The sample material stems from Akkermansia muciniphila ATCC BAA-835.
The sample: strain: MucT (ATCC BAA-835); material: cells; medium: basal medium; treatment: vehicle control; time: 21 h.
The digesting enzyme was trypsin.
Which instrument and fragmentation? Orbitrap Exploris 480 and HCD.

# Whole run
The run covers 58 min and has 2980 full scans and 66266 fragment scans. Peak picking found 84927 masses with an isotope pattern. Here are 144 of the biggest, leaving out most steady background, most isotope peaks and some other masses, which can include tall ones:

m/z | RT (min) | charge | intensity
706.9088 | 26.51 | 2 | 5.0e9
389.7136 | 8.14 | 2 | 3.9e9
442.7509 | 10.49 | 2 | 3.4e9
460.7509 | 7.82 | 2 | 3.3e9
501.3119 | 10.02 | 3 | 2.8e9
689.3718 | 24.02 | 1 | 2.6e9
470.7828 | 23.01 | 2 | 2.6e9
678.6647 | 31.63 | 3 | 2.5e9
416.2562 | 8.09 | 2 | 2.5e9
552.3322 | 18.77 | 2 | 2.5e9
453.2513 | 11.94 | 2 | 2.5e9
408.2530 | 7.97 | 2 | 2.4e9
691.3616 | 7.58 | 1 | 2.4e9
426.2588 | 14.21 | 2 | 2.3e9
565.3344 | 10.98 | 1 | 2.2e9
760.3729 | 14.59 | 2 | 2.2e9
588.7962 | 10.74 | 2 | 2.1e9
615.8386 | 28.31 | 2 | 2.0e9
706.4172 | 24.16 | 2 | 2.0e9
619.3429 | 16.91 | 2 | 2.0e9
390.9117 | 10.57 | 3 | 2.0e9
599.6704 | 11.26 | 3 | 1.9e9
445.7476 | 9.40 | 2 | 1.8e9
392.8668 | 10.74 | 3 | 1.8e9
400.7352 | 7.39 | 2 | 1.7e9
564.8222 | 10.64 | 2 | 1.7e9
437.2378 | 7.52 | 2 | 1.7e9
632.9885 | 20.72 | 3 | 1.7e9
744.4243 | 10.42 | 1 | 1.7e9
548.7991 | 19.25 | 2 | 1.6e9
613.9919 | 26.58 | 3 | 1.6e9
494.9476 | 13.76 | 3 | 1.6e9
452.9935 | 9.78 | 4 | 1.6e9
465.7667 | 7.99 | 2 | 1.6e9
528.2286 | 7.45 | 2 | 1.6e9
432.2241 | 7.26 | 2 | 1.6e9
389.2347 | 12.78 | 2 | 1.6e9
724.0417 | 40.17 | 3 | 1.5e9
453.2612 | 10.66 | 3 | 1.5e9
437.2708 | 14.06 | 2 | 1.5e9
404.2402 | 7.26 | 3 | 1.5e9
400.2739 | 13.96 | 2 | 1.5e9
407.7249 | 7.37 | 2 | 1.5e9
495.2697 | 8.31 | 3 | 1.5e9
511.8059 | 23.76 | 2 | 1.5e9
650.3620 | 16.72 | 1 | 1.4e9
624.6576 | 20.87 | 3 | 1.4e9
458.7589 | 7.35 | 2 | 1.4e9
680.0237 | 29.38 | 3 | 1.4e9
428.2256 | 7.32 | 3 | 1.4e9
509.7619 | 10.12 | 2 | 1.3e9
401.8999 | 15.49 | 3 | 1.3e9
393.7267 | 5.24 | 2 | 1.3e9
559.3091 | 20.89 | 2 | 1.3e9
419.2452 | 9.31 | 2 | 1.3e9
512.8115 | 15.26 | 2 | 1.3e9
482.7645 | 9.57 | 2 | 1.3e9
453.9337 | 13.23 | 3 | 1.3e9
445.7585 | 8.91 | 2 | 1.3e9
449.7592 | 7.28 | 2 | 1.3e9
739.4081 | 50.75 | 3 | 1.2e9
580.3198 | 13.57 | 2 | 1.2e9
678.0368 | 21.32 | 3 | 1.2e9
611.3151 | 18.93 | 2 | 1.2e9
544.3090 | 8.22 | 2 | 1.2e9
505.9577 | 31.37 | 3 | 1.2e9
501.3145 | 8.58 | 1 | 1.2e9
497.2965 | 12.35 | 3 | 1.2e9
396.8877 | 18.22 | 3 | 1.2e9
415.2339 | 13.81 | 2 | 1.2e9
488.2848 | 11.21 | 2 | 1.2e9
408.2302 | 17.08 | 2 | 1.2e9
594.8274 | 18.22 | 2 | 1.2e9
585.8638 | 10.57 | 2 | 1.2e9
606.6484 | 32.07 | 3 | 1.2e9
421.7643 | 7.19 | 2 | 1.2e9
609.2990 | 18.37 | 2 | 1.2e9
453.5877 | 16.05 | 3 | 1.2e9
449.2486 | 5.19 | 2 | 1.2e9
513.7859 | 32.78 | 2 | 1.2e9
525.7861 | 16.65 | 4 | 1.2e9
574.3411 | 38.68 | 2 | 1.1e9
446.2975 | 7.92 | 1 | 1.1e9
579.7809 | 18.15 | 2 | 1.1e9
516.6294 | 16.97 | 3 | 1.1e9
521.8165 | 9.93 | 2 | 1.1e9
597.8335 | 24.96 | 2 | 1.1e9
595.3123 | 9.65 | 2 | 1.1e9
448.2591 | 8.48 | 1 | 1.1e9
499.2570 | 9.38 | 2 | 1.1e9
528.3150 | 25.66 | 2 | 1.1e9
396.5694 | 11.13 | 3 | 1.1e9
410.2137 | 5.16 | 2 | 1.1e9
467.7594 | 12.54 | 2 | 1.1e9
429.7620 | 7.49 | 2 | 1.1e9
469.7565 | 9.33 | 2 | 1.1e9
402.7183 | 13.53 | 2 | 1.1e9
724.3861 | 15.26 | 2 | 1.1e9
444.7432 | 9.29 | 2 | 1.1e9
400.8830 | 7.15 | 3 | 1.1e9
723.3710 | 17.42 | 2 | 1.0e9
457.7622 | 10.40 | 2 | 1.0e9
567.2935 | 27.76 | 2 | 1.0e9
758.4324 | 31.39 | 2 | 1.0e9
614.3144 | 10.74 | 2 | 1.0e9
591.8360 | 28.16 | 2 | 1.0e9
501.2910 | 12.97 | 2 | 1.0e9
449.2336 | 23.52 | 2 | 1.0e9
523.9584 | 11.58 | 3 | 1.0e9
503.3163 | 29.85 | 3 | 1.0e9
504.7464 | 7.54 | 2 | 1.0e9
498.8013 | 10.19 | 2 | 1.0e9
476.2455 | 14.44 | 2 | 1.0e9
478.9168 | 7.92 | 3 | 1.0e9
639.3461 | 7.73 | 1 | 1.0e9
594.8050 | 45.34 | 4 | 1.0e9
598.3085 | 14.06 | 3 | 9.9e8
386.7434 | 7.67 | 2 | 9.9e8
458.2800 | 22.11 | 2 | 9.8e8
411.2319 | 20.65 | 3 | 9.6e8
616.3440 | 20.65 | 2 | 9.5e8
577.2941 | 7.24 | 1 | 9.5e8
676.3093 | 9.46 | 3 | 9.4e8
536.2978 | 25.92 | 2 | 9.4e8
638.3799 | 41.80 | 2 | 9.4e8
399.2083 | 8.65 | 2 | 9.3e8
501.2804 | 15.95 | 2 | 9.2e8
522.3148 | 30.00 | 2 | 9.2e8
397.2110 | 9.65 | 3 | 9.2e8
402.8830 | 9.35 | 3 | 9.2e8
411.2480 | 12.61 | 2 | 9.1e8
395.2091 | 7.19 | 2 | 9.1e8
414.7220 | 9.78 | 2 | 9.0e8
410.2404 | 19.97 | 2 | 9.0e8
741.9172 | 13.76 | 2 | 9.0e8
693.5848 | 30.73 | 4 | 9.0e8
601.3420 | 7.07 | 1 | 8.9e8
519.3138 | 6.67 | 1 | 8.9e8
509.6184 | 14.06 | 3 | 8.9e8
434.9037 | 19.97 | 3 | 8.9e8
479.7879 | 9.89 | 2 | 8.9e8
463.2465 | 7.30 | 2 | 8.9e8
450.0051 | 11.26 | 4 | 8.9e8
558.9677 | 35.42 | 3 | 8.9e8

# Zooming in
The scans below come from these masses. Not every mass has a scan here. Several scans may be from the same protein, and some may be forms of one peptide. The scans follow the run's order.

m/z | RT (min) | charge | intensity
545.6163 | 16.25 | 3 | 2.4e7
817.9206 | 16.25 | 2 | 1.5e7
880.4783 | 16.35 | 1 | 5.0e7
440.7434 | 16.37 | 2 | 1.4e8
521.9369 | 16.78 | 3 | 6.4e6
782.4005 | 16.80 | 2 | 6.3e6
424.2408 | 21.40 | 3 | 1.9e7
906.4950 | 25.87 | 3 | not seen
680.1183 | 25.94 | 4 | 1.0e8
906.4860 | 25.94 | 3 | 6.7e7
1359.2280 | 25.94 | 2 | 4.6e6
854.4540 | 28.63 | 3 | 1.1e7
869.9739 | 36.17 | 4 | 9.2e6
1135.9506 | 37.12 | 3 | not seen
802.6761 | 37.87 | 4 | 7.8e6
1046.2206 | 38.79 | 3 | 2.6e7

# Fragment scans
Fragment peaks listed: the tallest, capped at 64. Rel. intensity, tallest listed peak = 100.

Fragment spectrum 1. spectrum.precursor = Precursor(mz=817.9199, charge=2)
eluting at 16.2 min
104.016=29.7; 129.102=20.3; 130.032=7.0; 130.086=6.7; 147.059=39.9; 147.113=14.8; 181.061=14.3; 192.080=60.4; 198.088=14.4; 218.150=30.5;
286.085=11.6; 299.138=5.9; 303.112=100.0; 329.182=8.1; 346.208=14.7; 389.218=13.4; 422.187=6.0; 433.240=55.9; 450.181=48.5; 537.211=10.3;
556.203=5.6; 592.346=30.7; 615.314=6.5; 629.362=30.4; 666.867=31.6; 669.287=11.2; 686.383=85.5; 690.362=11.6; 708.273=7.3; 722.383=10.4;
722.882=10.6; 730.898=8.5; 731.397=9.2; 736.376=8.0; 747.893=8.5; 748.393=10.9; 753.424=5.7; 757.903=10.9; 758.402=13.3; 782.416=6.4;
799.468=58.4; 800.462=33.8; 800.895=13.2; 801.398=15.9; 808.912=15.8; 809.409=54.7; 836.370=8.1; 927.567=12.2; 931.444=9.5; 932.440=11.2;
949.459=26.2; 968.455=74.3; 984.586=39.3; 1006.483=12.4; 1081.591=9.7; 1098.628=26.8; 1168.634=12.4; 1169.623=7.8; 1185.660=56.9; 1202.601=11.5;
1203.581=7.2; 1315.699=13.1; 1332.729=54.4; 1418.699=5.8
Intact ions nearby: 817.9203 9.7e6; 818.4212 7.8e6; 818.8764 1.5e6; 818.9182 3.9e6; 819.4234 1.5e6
Identified fragments: 303.11 b2, 686.38 y7, 799.47 y8, 1185.66 y12, 433.24 y4, 809.41 p-NH3^2+, 1332.73 y13, 450.18 b3, 147.06 a1, 984.59 y10, 666.87 y13^2+, 218.15 y2, 629.36 y6, 1098.63 y11, 949.46 b8, 129.10 y1-H2O, 808.91 p-H2O^2+, 147.11 y1, 346.21 y3, 1315.70 y13-NH3, 1006.48 b9, 1168.63 y12-NH3, 927.57 y9, 286.09 b2-NH3, 1202.60 b11, 722.88 y14-NH3^2+ isotope, 722.38 y14-NH3^2+, 537.21 b4, 1081.59 y11-NH3, 931.44 b8-H2O, 731.40 y14^2+ isotope, 730.90 y14^2+, 329.18 y3-NH3, 836.37 b7, 708.27 b6, 130.09 y1-NH3, 422.19 a3
Suggested sequence: C(pam)QFSNGKLGPVSQAK (90%)

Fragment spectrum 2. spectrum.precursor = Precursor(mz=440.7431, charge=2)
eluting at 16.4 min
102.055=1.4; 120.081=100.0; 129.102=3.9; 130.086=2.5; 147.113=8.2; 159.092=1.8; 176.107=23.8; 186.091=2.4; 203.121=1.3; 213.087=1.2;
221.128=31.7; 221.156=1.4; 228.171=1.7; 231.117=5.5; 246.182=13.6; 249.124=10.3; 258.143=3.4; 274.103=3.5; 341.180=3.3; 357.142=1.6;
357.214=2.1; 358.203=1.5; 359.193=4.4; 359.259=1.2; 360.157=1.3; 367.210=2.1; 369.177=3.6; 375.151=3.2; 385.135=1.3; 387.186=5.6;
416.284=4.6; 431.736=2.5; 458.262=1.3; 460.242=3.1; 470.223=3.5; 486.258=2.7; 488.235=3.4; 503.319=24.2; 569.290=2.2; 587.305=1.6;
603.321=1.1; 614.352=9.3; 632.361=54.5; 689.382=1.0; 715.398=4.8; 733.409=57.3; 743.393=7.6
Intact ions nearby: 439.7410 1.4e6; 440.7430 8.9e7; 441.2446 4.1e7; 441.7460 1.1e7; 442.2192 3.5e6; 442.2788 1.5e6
Identified fragments: 120.08 Imm-F, 733.41 y7, 632.36 y6, 221.13 a2, 503.32 y5, 246.18 y2, 249.12 b2, 614.35 y6-H2O, 147.11 y1, 387.19 int(ESGI), 231.12 b2-H2O, 715.40 y7-H2O, 416.28 y4, 129.10 y1-H2O, 274.10 int(ESG), 258.14 int(SGI), 375.15 int(TESG), 431.74 p-H2O^2+, 130.09 y1-NH3, 357.21 int(SGIV), 367.21 y7^2+, 228.17 y2-H2O, 358.20 y7-H2O^2+, 102.06 Imm-E, 360.16 b3-H2O
Suggested sequence: FTESGIVK (99%)

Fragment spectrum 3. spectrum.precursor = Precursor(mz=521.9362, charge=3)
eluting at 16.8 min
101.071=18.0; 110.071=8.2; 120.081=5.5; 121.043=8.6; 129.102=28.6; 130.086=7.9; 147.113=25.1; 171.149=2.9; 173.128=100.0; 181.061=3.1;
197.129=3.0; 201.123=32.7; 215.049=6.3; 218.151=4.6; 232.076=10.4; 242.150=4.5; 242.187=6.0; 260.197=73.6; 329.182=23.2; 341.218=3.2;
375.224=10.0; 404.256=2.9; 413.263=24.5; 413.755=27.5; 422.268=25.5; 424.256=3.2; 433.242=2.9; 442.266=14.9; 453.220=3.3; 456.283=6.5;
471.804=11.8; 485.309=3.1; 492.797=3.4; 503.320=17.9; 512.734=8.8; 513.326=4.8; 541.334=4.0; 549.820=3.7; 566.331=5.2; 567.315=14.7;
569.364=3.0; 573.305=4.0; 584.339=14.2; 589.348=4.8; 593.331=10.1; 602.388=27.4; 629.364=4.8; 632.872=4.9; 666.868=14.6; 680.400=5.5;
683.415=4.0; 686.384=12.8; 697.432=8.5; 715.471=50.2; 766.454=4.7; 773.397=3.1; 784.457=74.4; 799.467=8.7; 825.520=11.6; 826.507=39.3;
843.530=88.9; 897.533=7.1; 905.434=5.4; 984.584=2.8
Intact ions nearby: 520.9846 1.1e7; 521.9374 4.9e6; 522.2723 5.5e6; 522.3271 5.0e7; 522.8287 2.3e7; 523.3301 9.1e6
Relative to scan 1, this peptide measures about 71.04 Da lighter. The peaks in common include that scan's y1, y2, y4, y6, y7, y8, y10 and y13^2+. Moved by the same mass: scan 1's b2 to 232.08.
Identified fragments: 201.12 y2-NH3, 129.10 y1-H2O, 147.11 y1, 329.18 y3-NH3, 101.07 Imm-Q, 666.87 y13^2+, 686.38 y7, 232.08 b2, 593.33 y12^2+, 799.47 y8, 130.09 y1-NH3, 215.05 b2-NH3, 120.08 Imm-F, 629.36 y6, 218.15 y2, 549.82 y11^2+, 492.80 y10^2+, 433.24 y4, 984.58 y10
Suggested sequence: CQFSNGKLGPVSQAK (99%)
Likely also present: TVQLVKDIK (2+), giving 260.20 y2, 375.22 y3, 442.27 b4, 503.32 y4, 541.33 b5, 602.39 y5, 715.47 y6, 784.46 b7, 843.53 y7

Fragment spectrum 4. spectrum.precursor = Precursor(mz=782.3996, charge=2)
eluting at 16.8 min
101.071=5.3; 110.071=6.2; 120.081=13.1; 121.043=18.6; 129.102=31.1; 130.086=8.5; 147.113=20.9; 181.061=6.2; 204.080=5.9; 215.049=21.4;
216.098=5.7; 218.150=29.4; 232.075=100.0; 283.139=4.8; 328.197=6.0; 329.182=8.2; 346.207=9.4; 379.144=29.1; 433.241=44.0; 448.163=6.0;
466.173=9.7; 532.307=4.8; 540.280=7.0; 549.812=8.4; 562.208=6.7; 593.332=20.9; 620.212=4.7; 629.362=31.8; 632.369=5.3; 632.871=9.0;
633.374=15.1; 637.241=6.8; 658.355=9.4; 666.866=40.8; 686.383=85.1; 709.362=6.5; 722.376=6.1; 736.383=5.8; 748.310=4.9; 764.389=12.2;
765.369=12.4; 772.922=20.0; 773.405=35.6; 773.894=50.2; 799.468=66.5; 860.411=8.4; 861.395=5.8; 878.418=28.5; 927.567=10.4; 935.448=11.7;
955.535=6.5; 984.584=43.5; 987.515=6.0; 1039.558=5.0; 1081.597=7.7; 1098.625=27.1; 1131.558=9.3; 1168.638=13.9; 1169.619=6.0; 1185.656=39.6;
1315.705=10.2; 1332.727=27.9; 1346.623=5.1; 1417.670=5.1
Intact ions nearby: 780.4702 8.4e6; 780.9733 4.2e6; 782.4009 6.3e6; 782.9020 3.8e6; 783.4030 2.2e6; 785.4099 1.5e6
Same neutral mass as scan 3, in a different charge state and at about the same time. Shared peaks include scan 3's y4, y6, y7, y8, y10, y11^2+, y12^2+ and y13^2+.
Identified fragments: 232.08 b2, 686.38 y7, 799.47 y8, 773.89 p-NH3^2+, 433.24 y4, 984.58 y10, 666.87 y13^2+, 1185.66 y12, 629.36 y6, 129.10 y1-H2O, 218.15 y2, 379.14 b3, 878.42 b8, 1332.73 y13, 1098.63 y11, 215.05 b2-NH3, 593.33 y12^2+, 147.11 y1, 1168.64 y12-NH3, 120.08 Imm-F, 935.45 b9, 927.57 y9, 1315.71 y13-NH3, 466.17 b4, 658.36 y13-NH3^2+, 346.21 y3, 1131.56 b11, 130.09 y1-NH3, 860.41 b8-H2O, 549.81 y11^2+, 329.18 y3-NH3, 1081.60 y11-NH3, 637.24 b6, 562.21 b5-H2O, 722.38 y14-NH3^2+, 448.16 b4-H2O, 328.20 y3-H2O, 204.08 a2, 861.40 b8-NH3, 216.10 int(SQ), 101.07 Imm-Q, 748.31 b7-NH3, 532.31 y5, 620.21 b6-NH3
Suggested sequence: CQFSNGKLGPVSQAK (99%)

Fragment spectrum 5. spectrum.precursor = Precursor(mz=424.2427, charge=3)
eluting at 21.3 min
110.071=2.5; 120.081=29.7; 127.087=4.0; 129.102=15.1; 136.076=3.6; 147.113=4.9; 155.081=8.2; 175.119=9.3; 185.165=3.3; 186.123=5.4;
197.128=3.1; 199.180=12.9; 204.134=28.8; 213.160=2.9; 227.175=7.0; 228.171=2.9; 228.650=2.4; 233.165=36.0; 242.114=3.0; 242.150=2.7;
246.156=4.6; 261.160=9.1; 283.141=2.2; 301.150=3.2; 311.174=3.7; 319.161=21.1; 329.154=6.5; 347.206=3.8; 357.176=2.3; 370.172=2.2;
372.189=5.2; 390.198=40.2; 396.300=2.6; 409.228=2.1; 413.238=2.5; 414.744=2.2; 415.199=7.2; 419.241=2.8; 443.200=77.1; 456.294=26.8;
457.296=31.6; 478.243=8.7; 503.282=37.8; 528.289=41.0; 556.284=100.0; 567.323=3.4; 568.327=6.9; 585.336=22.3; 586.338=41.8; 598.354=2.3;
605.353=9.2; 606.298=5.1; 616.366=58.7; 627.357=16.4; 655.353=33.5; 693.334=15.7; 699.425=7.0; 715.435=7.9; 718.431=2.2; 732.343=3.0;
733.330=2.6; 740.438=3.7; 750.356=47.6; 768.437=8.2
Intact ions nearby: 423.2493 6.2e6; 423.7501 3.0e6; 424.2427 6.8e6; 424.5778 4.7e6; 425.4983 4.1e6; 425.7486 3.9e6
Identified fragments: 556.28 b5, 443.20 b4, 616.37 y6, 528.29 a5, 390.20 y4, 503.28 y5, 655.35 b6, 204.13 y2, 319.16 y3, 627.36 a6, 129.10 y1-H2O, 199.18 int(II-CO), 768.44 b7, 715.44 y7, 227.18 int(II), 329.15 b3, 186.12 y2-H2O, 372.19 y4-H2O, 147.11 y1, 740.44 a7, 185.17 int(LV-CO), 301.15 y3-H2O, 213.16 int(LV), 413.24 int(IIAD), 357.18 int(IADG), 598.35 y6-H2O
Suggested sequence: RGDNLVIIADGK (99%)

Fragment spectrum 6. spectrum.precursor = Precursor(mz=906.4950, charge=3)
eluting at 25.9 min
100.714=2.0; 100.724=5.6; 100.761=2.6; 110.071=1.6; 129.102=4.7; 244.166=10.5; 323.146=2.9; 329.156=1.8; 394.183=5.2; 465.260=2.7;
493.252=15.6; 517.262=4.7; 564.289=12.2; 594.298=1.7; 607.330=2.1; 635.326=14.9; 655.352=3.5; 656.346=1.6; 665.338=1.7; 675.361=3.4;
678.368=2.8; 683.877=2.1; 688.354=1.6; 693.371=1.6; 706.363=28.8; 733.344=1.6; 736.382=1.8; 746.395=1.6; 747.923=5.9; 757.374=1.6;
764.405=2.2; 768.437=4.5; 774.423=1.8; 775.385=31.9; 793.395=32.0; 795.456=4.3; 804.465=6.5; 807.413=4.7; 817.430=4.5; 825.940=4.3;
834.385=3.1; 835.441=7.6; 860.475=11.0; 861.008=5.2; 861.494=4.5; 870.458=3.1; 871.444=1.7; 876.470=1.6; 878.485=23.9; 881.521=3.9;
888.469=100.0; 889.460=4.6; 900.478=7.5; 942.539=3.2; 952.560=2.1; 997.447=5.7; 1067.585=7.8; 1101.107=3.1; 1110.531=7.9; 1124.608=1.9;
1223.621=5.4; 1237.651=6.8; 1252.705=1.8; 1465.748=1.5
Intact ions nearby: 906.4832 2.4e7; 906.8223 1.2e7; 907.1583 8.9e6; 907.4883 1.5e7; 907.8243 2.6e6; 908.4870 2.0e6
Against scan 5, the neutral mass is about 1446.76 Da heavier. Shared peaks include scan 5's b3, b6 and b7.
Identified fragments: 244.17 y2, 1110.53 y10, 1067.59 b10, 900.48 p-H2O^3+, 1237.65 b23^2+, 804.47 b15^2+, 747.92 b14^2+, 997.45 y9, 1223.62 y11, 861.01 b16^2+, 517.26 y5, 129.10 y1-H2O, 768.44 b7, 817.43 y15-NH3^2+, 795.46 b15-H2O^2+, 825.94 y15^2+, 881.52 b8, 655.35 b6, 675.36 b13-NH3^2+, 942.54 b17^2+, 1101.11 b20^2+, 834.39 y8, 683.88 b13^2+, 952.56 b9, 1124.61 b11, 1252.71 b12, 329.16 b3, 1465.75 y13
Suggested sequence: RGDNLVIIADGKNKILYTTDGSEPK (90%)

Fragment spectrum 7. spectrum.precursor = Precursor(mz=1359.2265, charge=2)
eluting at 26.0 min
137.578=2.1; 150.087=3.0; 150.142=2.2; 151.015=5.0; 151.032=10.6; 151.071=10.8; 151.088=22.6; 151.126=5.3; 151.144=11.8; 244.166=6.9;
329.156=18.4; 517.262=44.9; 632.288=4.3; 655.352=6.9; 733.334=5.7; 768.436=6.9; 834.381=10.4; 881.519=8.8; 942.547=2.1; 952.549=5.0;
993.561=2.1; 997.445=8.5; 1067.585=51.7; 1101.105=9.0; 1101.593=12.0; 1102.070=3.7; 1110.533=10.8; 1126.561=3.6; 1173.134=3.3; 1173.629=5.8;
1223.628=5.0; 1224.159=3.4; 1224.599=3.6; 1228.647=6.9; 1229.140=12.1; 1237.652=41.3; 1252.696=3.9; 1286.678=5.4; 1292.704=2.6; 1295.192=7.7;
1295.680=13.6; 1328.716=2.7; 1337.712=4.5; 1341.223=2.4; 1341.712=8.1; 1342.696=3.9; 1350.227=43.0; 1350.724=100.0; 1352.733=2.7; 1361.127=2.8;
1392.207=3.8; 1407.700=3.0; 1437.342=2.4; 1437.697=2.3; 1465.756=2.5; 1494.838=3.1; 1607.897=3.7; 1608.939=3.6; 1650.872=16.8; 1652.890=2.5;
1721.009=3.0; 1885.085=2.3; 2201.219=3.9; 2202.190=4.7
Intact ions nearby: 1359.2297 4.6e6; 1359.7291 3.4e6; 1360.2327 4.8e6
Same neutral mass as scan 6, in a different charge state and at about the same time. Recurring here: scan 6's b23^2+, y2, y5, y8, y9, y10, y11 and y13.
Identified fragments: 1350.72 p-NH3^2+, 1067.59 b10, 517.26 y5, 1350.23 p-H2O^2+, 1237.65 b23^2+, 329.16 b3, 1650.87 y15, 1229.14 b23-NH3^2+, 1110.53 y10, 834.38 y8, 1101.11 b20^2+, 881.52 b8, 997.45 y9, 1228.65 b23-H2O^2+, 768.44 b7, 244.17 y2, 655.35 b6, 1173.63 b22^2+ isotope, 733.33 y7, 1223.63 y11, 952.55 b9, 632.29 y6, 1252.70 b12, 1173.13 b22^2+, 1494.84 b14, 1721.01 b16, 1465.76 y13, 942.55 b17^2+
Suggested sequence: RGDNLVIIADGKNKILYTTDGSEPK (99%)

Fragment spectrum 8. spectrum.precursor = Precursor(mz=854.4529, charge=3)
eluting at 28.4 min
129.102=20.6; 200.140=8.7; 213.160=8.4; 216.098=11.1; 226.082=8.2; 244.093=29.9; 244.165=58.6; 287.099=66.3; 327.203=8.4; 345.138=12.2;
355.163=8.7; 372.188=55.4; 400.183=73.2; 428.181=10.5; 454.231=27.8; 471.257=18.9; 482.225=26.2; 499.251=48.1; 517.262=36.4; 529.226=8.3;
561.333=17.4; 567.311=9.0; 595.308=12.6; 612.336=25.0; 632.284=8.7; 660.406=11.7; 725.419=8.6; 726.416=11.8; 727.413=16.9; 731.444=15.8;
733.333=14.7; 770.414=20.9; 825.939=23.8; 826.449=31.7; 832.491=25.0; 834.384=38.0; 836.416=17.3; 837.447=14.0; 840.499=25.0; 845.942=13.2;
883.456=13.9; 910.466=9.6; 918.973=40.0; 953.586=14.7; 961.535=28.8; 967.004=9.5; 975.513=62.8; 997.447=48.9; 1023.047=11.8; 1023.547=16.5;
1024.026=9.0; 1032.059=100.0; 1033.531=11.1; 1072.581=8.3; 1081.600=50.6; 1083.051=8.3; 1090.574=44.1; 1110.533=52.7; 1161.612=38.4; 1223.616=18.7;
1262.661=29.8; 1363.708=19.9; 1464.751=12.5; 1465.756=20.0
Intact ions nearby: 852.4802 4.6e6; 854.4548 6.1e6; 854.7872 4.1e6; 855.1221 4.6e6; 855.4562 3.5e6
Against scan 7, this peptide measures about 156.10 Da lighter. The peaks in common include scan 7's y5, y6, y7, y8, y9, y10, y11 and y13. Moved by the same mass, divided by the ion's charge: that scan's b6 to 499.25 (b5 here), b7 to 612.34 (b6 here), b8 to 725.42 (b7 here), b20^2+ to 1023.05 (b19^2+ here).
Identified fragments: 1032.06 y19^2+, 400.18 b4, 287.10 b3, 975.51 y18^2+, 244.17 y2, 372.19 a4, 1110.53 y10, 997.45 y9, 499.25 b5, 918.97 y17^2+, 834.38 y8, 517.26 y5, 244.09 int(ADG), 482.23 b5-NH3, 612.34 b6, 825.94 y15^2+, 129.10 y1-H2O, 1465.76 y13, 471.26 a5, 1223.62 y11, 1023.55 y19-NH3^2+, 733.33 y7, 883.46 y16^2+, 595.31 b6-NH3, 726.42 b14^2+, 1023.05 b19^2+, 967.00 y18-NH3^2+, 632.28 y6, 725.42 b7, 213.16 int(LV), 327.20 int(NLV), 1072.58 y20-H2O^2+
Suggested sequence: GDNLVIIADGKNKILYTTDGSEPK (99%)

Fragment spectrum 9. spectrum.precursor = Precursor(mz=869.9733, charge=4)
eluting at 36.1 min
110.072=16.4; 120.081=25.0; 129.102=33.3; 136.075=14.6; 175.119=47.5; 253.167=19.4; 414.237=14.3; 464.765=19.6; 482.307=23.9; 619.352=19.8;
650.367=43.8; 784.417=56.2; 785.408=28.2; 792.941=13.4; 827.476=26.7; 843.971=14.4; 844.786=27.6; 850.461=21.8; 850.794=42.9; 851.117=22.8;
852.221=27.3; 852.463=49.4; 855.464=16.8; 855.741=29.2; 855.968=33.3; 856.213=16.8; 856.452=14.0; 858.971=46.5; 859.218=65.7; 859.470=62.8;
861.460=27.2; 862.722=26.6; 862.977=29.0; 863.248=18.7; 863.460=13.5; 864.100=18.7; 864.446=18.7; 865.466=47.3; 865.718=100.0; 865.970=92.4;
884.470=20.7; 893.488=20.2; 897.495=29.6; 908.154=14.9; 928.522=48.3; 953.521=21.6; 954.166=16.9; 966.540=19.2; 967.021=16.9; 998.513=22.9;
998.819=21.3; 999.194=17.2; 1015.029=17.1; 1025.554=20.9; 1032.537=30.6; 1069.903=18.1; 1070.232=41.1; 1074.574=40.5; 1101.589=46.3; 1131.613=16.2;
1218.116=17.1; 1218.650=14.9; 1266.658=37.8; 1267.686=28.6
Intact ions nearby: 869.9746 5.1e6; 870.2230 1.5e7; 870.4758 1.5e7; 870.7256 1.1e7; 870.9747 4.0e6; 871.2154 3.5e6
Identified fragments: 865.72 p-NH3^4+, 865.97 p-NH3^4+ isotope, 928.52 b9, 175.12 y1, 865.47 p-H2O^4+, 1101.59 b30^3+, 650.37 y17^3+, 850.79 y22^3+ isotope, 1070.23 y29^3+ isotope, 1074.57 y19-NH3^2+, 1266.66 b23^2+, 844.79 b23^3+, 827.48 b8, 120.08 Imm-F, 998.51 y27^3+, 850.46 y22^3+, 953.52 b26^3+, 1025.55 b10, 619.35 y5, 464.77 b9^2+, 253.17 b2-NH3, 966.54 y17-NH3^2+, 1069.90 y29^3+, 1218.12 y21-NH3^2+, 414.24 b8^2+, 792.94 y14-NH3^2+
Suggested sequence: LRITGSQATPC(pam)ISEFSLFRQPAGAVRPSIFR (30%)

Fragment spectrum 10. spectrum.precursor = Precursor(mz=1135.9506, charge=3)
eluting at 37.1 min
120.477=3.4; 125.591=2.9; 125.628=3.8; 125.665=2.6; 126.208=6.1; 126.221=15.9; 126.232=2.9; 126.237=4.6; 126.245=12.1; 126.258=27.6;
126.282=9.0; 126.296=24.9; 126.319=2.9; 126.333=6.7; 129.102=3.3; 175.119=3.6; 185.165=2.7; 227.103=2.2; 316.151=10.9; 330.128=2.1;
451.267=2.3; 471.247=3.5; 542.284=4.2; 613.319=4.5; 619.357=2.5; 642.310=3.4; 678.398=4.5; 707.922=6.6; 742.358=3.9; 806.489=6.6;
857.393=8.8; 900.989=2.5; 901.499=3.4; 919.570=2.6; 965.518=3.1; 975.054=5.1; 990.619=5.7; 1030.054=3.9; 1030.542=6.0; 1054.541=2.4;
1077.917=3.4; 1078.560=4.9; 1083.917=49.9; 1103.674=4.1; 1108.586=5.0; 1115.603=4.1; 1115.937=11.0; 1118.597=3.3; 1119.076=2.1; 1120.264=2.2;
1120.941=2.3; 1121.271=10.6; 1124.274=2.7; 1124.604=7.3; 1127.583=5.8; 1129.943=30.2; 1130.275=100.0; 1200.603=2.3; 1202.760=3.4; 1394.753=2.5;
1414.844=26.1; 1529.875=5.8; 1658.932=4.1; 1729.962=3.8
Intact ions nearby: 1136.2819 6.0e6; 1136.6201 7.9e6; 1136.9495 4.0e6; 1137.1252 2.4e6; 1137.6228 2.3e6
Identified fragments: 1130.28 p-NH3^3+, 1129.94 p-H2O^3+, 975.05 y17^2+, 175.12 y1, 901.50 y16^2+, 1118.60 b20^2+, 619.36 y5, 1054.54 b19^2+
Suggested sequence: LRITGSQATPCISEFSLFRQPAGAVRPSIFR (60%)

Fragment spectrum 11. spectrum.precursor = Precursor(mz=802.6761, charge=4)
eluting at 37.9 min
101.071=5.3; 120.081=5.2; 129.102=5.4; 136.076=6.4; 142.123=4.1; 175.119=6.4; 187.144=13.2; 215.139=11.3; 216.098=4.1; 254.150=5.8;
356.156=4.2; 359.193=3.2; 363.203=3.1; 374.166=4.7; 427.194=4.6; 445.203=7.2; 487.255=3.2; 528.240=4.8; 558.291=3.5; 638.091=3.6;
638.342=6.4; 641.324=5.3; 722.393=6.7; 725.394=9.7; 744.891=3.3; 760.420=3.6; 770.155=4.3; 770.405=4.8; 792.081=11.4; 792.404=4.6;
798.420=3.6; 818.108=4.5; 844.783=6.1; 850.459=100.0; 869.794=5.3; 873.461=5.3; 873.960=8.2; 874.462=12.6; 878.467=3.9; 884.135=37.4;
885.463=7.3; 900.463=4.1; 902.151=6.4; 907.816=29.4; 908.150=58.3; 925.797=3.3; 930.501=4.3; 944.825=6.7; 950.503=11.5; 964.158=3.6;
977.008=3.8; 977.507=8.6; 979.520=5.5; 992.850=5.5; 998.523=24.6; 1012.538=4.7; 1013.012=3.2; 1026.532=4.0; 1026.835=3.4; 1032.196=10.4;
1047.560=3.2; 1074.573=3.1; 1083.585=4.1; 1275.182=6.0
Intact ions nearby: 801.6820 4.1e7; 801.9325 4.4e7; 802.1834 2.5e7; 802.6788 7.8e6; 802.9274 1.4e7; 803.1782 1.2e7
Identified fragments: 850.46 y22^3+, 908.15 y24^3+ isotope, 884.14 y23^3+, 907.82 y24^3+, 998.52 y27^3+, 187.14 a2, 950.50 y25^3+, 215.14 b2, 1032.20 y28^3+, 722.39 y19^3+, 175.12 y1, 1275.18 y22^2+, 254.15 b3-H2O, 979.52 y26^3+, 641.32 b7-H2O, 101.07 Imm-Q, 120.08 Imm-F, 374.17 int(TGSQ), 818.11 y21^3+, 216.10 int(SQ), 798.42 p-NH3^4+, 558.29 b6, 359.19 b4, 487.26 b5, 1074.57 y19-NH3^2+
Suggested sequence: ITGSQATPC(pam)ISEFSLFRQPAGAVRPSIFR (25%)

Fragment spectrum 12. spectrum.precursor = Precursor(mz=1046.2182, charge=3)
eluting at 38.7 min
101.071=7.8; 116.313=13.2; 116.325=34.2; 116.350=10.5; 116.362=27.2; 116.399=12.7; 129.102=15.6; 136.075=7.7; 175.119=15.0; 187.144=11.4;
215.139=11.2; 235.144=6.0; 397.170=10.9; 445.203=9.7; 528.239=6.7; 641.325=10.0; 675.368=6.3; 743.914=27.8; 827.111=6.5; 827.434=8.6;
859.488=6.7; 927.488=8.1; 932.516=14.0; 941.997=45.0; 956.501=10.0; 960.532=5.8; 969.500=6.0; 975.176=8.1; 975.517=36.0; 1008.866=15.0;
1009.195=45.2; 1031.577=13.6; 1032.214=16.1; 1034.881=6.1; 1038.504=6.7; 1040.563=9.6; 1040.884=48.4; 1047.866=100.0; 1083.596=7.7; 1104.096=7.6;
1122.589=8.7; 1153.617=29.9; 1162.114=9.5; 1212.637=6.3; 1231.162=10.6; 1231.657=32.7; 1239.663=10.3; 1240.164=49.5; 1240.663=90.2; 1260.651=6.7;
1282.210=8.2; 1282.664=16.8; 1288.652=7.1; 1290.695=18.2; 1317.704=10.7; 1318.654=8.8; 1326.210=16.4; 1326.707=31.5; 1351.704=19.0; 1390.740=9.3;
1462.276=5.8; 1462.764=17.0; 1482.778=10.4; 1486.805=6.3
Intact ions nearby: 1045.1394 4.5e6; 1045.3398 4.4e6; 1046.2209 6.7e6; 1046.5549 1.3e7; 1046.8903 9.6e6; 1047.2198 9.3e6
Identified fragments: 1351.70 b26^2+, 175.12 y1, 187.14 a2, 215.14 b2, 1231.16 y22-NH3^2+, 1239.66 y22^2+, 641.33 b7-H2O, 101.07 Imm-Q
Suggested sequence: ITGSQATPCISEFSLFRQPAGAVRPSIFR (60%)

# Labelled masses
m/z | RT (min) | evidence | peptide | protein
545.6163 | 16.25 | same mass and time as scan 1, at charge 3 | C(pam)QFSNGKLGPVSQAK | alpha-L-fucosidase (B2UNB9)
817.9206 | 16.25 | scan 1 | C(pam)QFSNGKLGPVSQAK | alpha-L-fucosidase (B2UNB9)
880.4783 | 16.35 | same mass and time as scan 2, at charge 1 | FTESGIVK | alpha-L-fucosidase (B2UNB9)
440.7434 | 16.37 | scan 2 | FTESGIVK | alpha-L-fucosidase (B2UNB9)
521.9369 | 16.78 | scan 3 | CQFSNGKLGPVSQAK | alpha-L-fucosidase (B2UNB9)
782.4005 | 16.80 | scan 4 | CQFSNGKLGPVSQAK | alpha-L-fucosidase (B2UNB9)
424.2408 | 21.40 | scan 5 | RGDNLVIIADGK | alpha-L-fucosidase (B2UNB9)
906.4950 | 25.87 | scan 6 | RGDNLVIIADGKNKILYTTDGSEPK | alpha-L-fucosidase (B2UNB9)
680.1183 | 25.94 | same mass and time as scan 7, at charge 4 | RGDNLVIIADGKNKILYTTDGSEPK | alpha-L-fucosidase (B2UNB9)
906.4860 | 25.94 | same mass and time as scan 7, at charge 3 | RGDNLVIIADGKNKILYTTDGSEPK | alpha-L-fucosidase (B2UNB9)
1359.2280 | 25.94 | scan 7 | RGDNLVIIADGKNKILYTTDGSEPK | alpha-L-fucosidase (B2UNB9)
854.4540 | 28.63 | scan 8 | GDNLVIIADGKNKILYTTDGSEPK | alpha-L-fucosidase (B2UNB9)
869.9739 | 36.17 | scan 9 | LRITGSQATPC(pam)ISEFSLFRQPAGAVRPSIFR (only a guess) | alpha-L-fucosidase (B2UNB9), if the peptide is right
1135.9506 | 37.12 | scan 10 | LRITGSQATPCISEFSLFRQPAGAVRPSIFR (uncertain) | alpha-L-fucosidase (B2UNB9), if the peptide is right
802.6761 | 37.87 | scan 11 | ITGSQATPC(pam)ISEFSLFRQPAGAVRPSIFR (only a guess) | alpha-L-fucosidase (B2UNB9), if the peptide is right
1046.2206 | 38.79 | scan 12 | ITGSQATPCISEFSLFRQPAGAVRPSIFR (uncertain) | alpha-L-fucosidase (B2UNB9), if the peptide is right

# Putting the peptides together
- Scans 1, 2, 3, 4, 5, 6, 7 and 8: 5 peptides of alpha-L-fucosidase (Amuc_0392, B2UNB9). These scans cover residues 509-533, 545-552 and 555-569 of its 709 residues. Scans 9, 10, 11 and 12 may belong here too.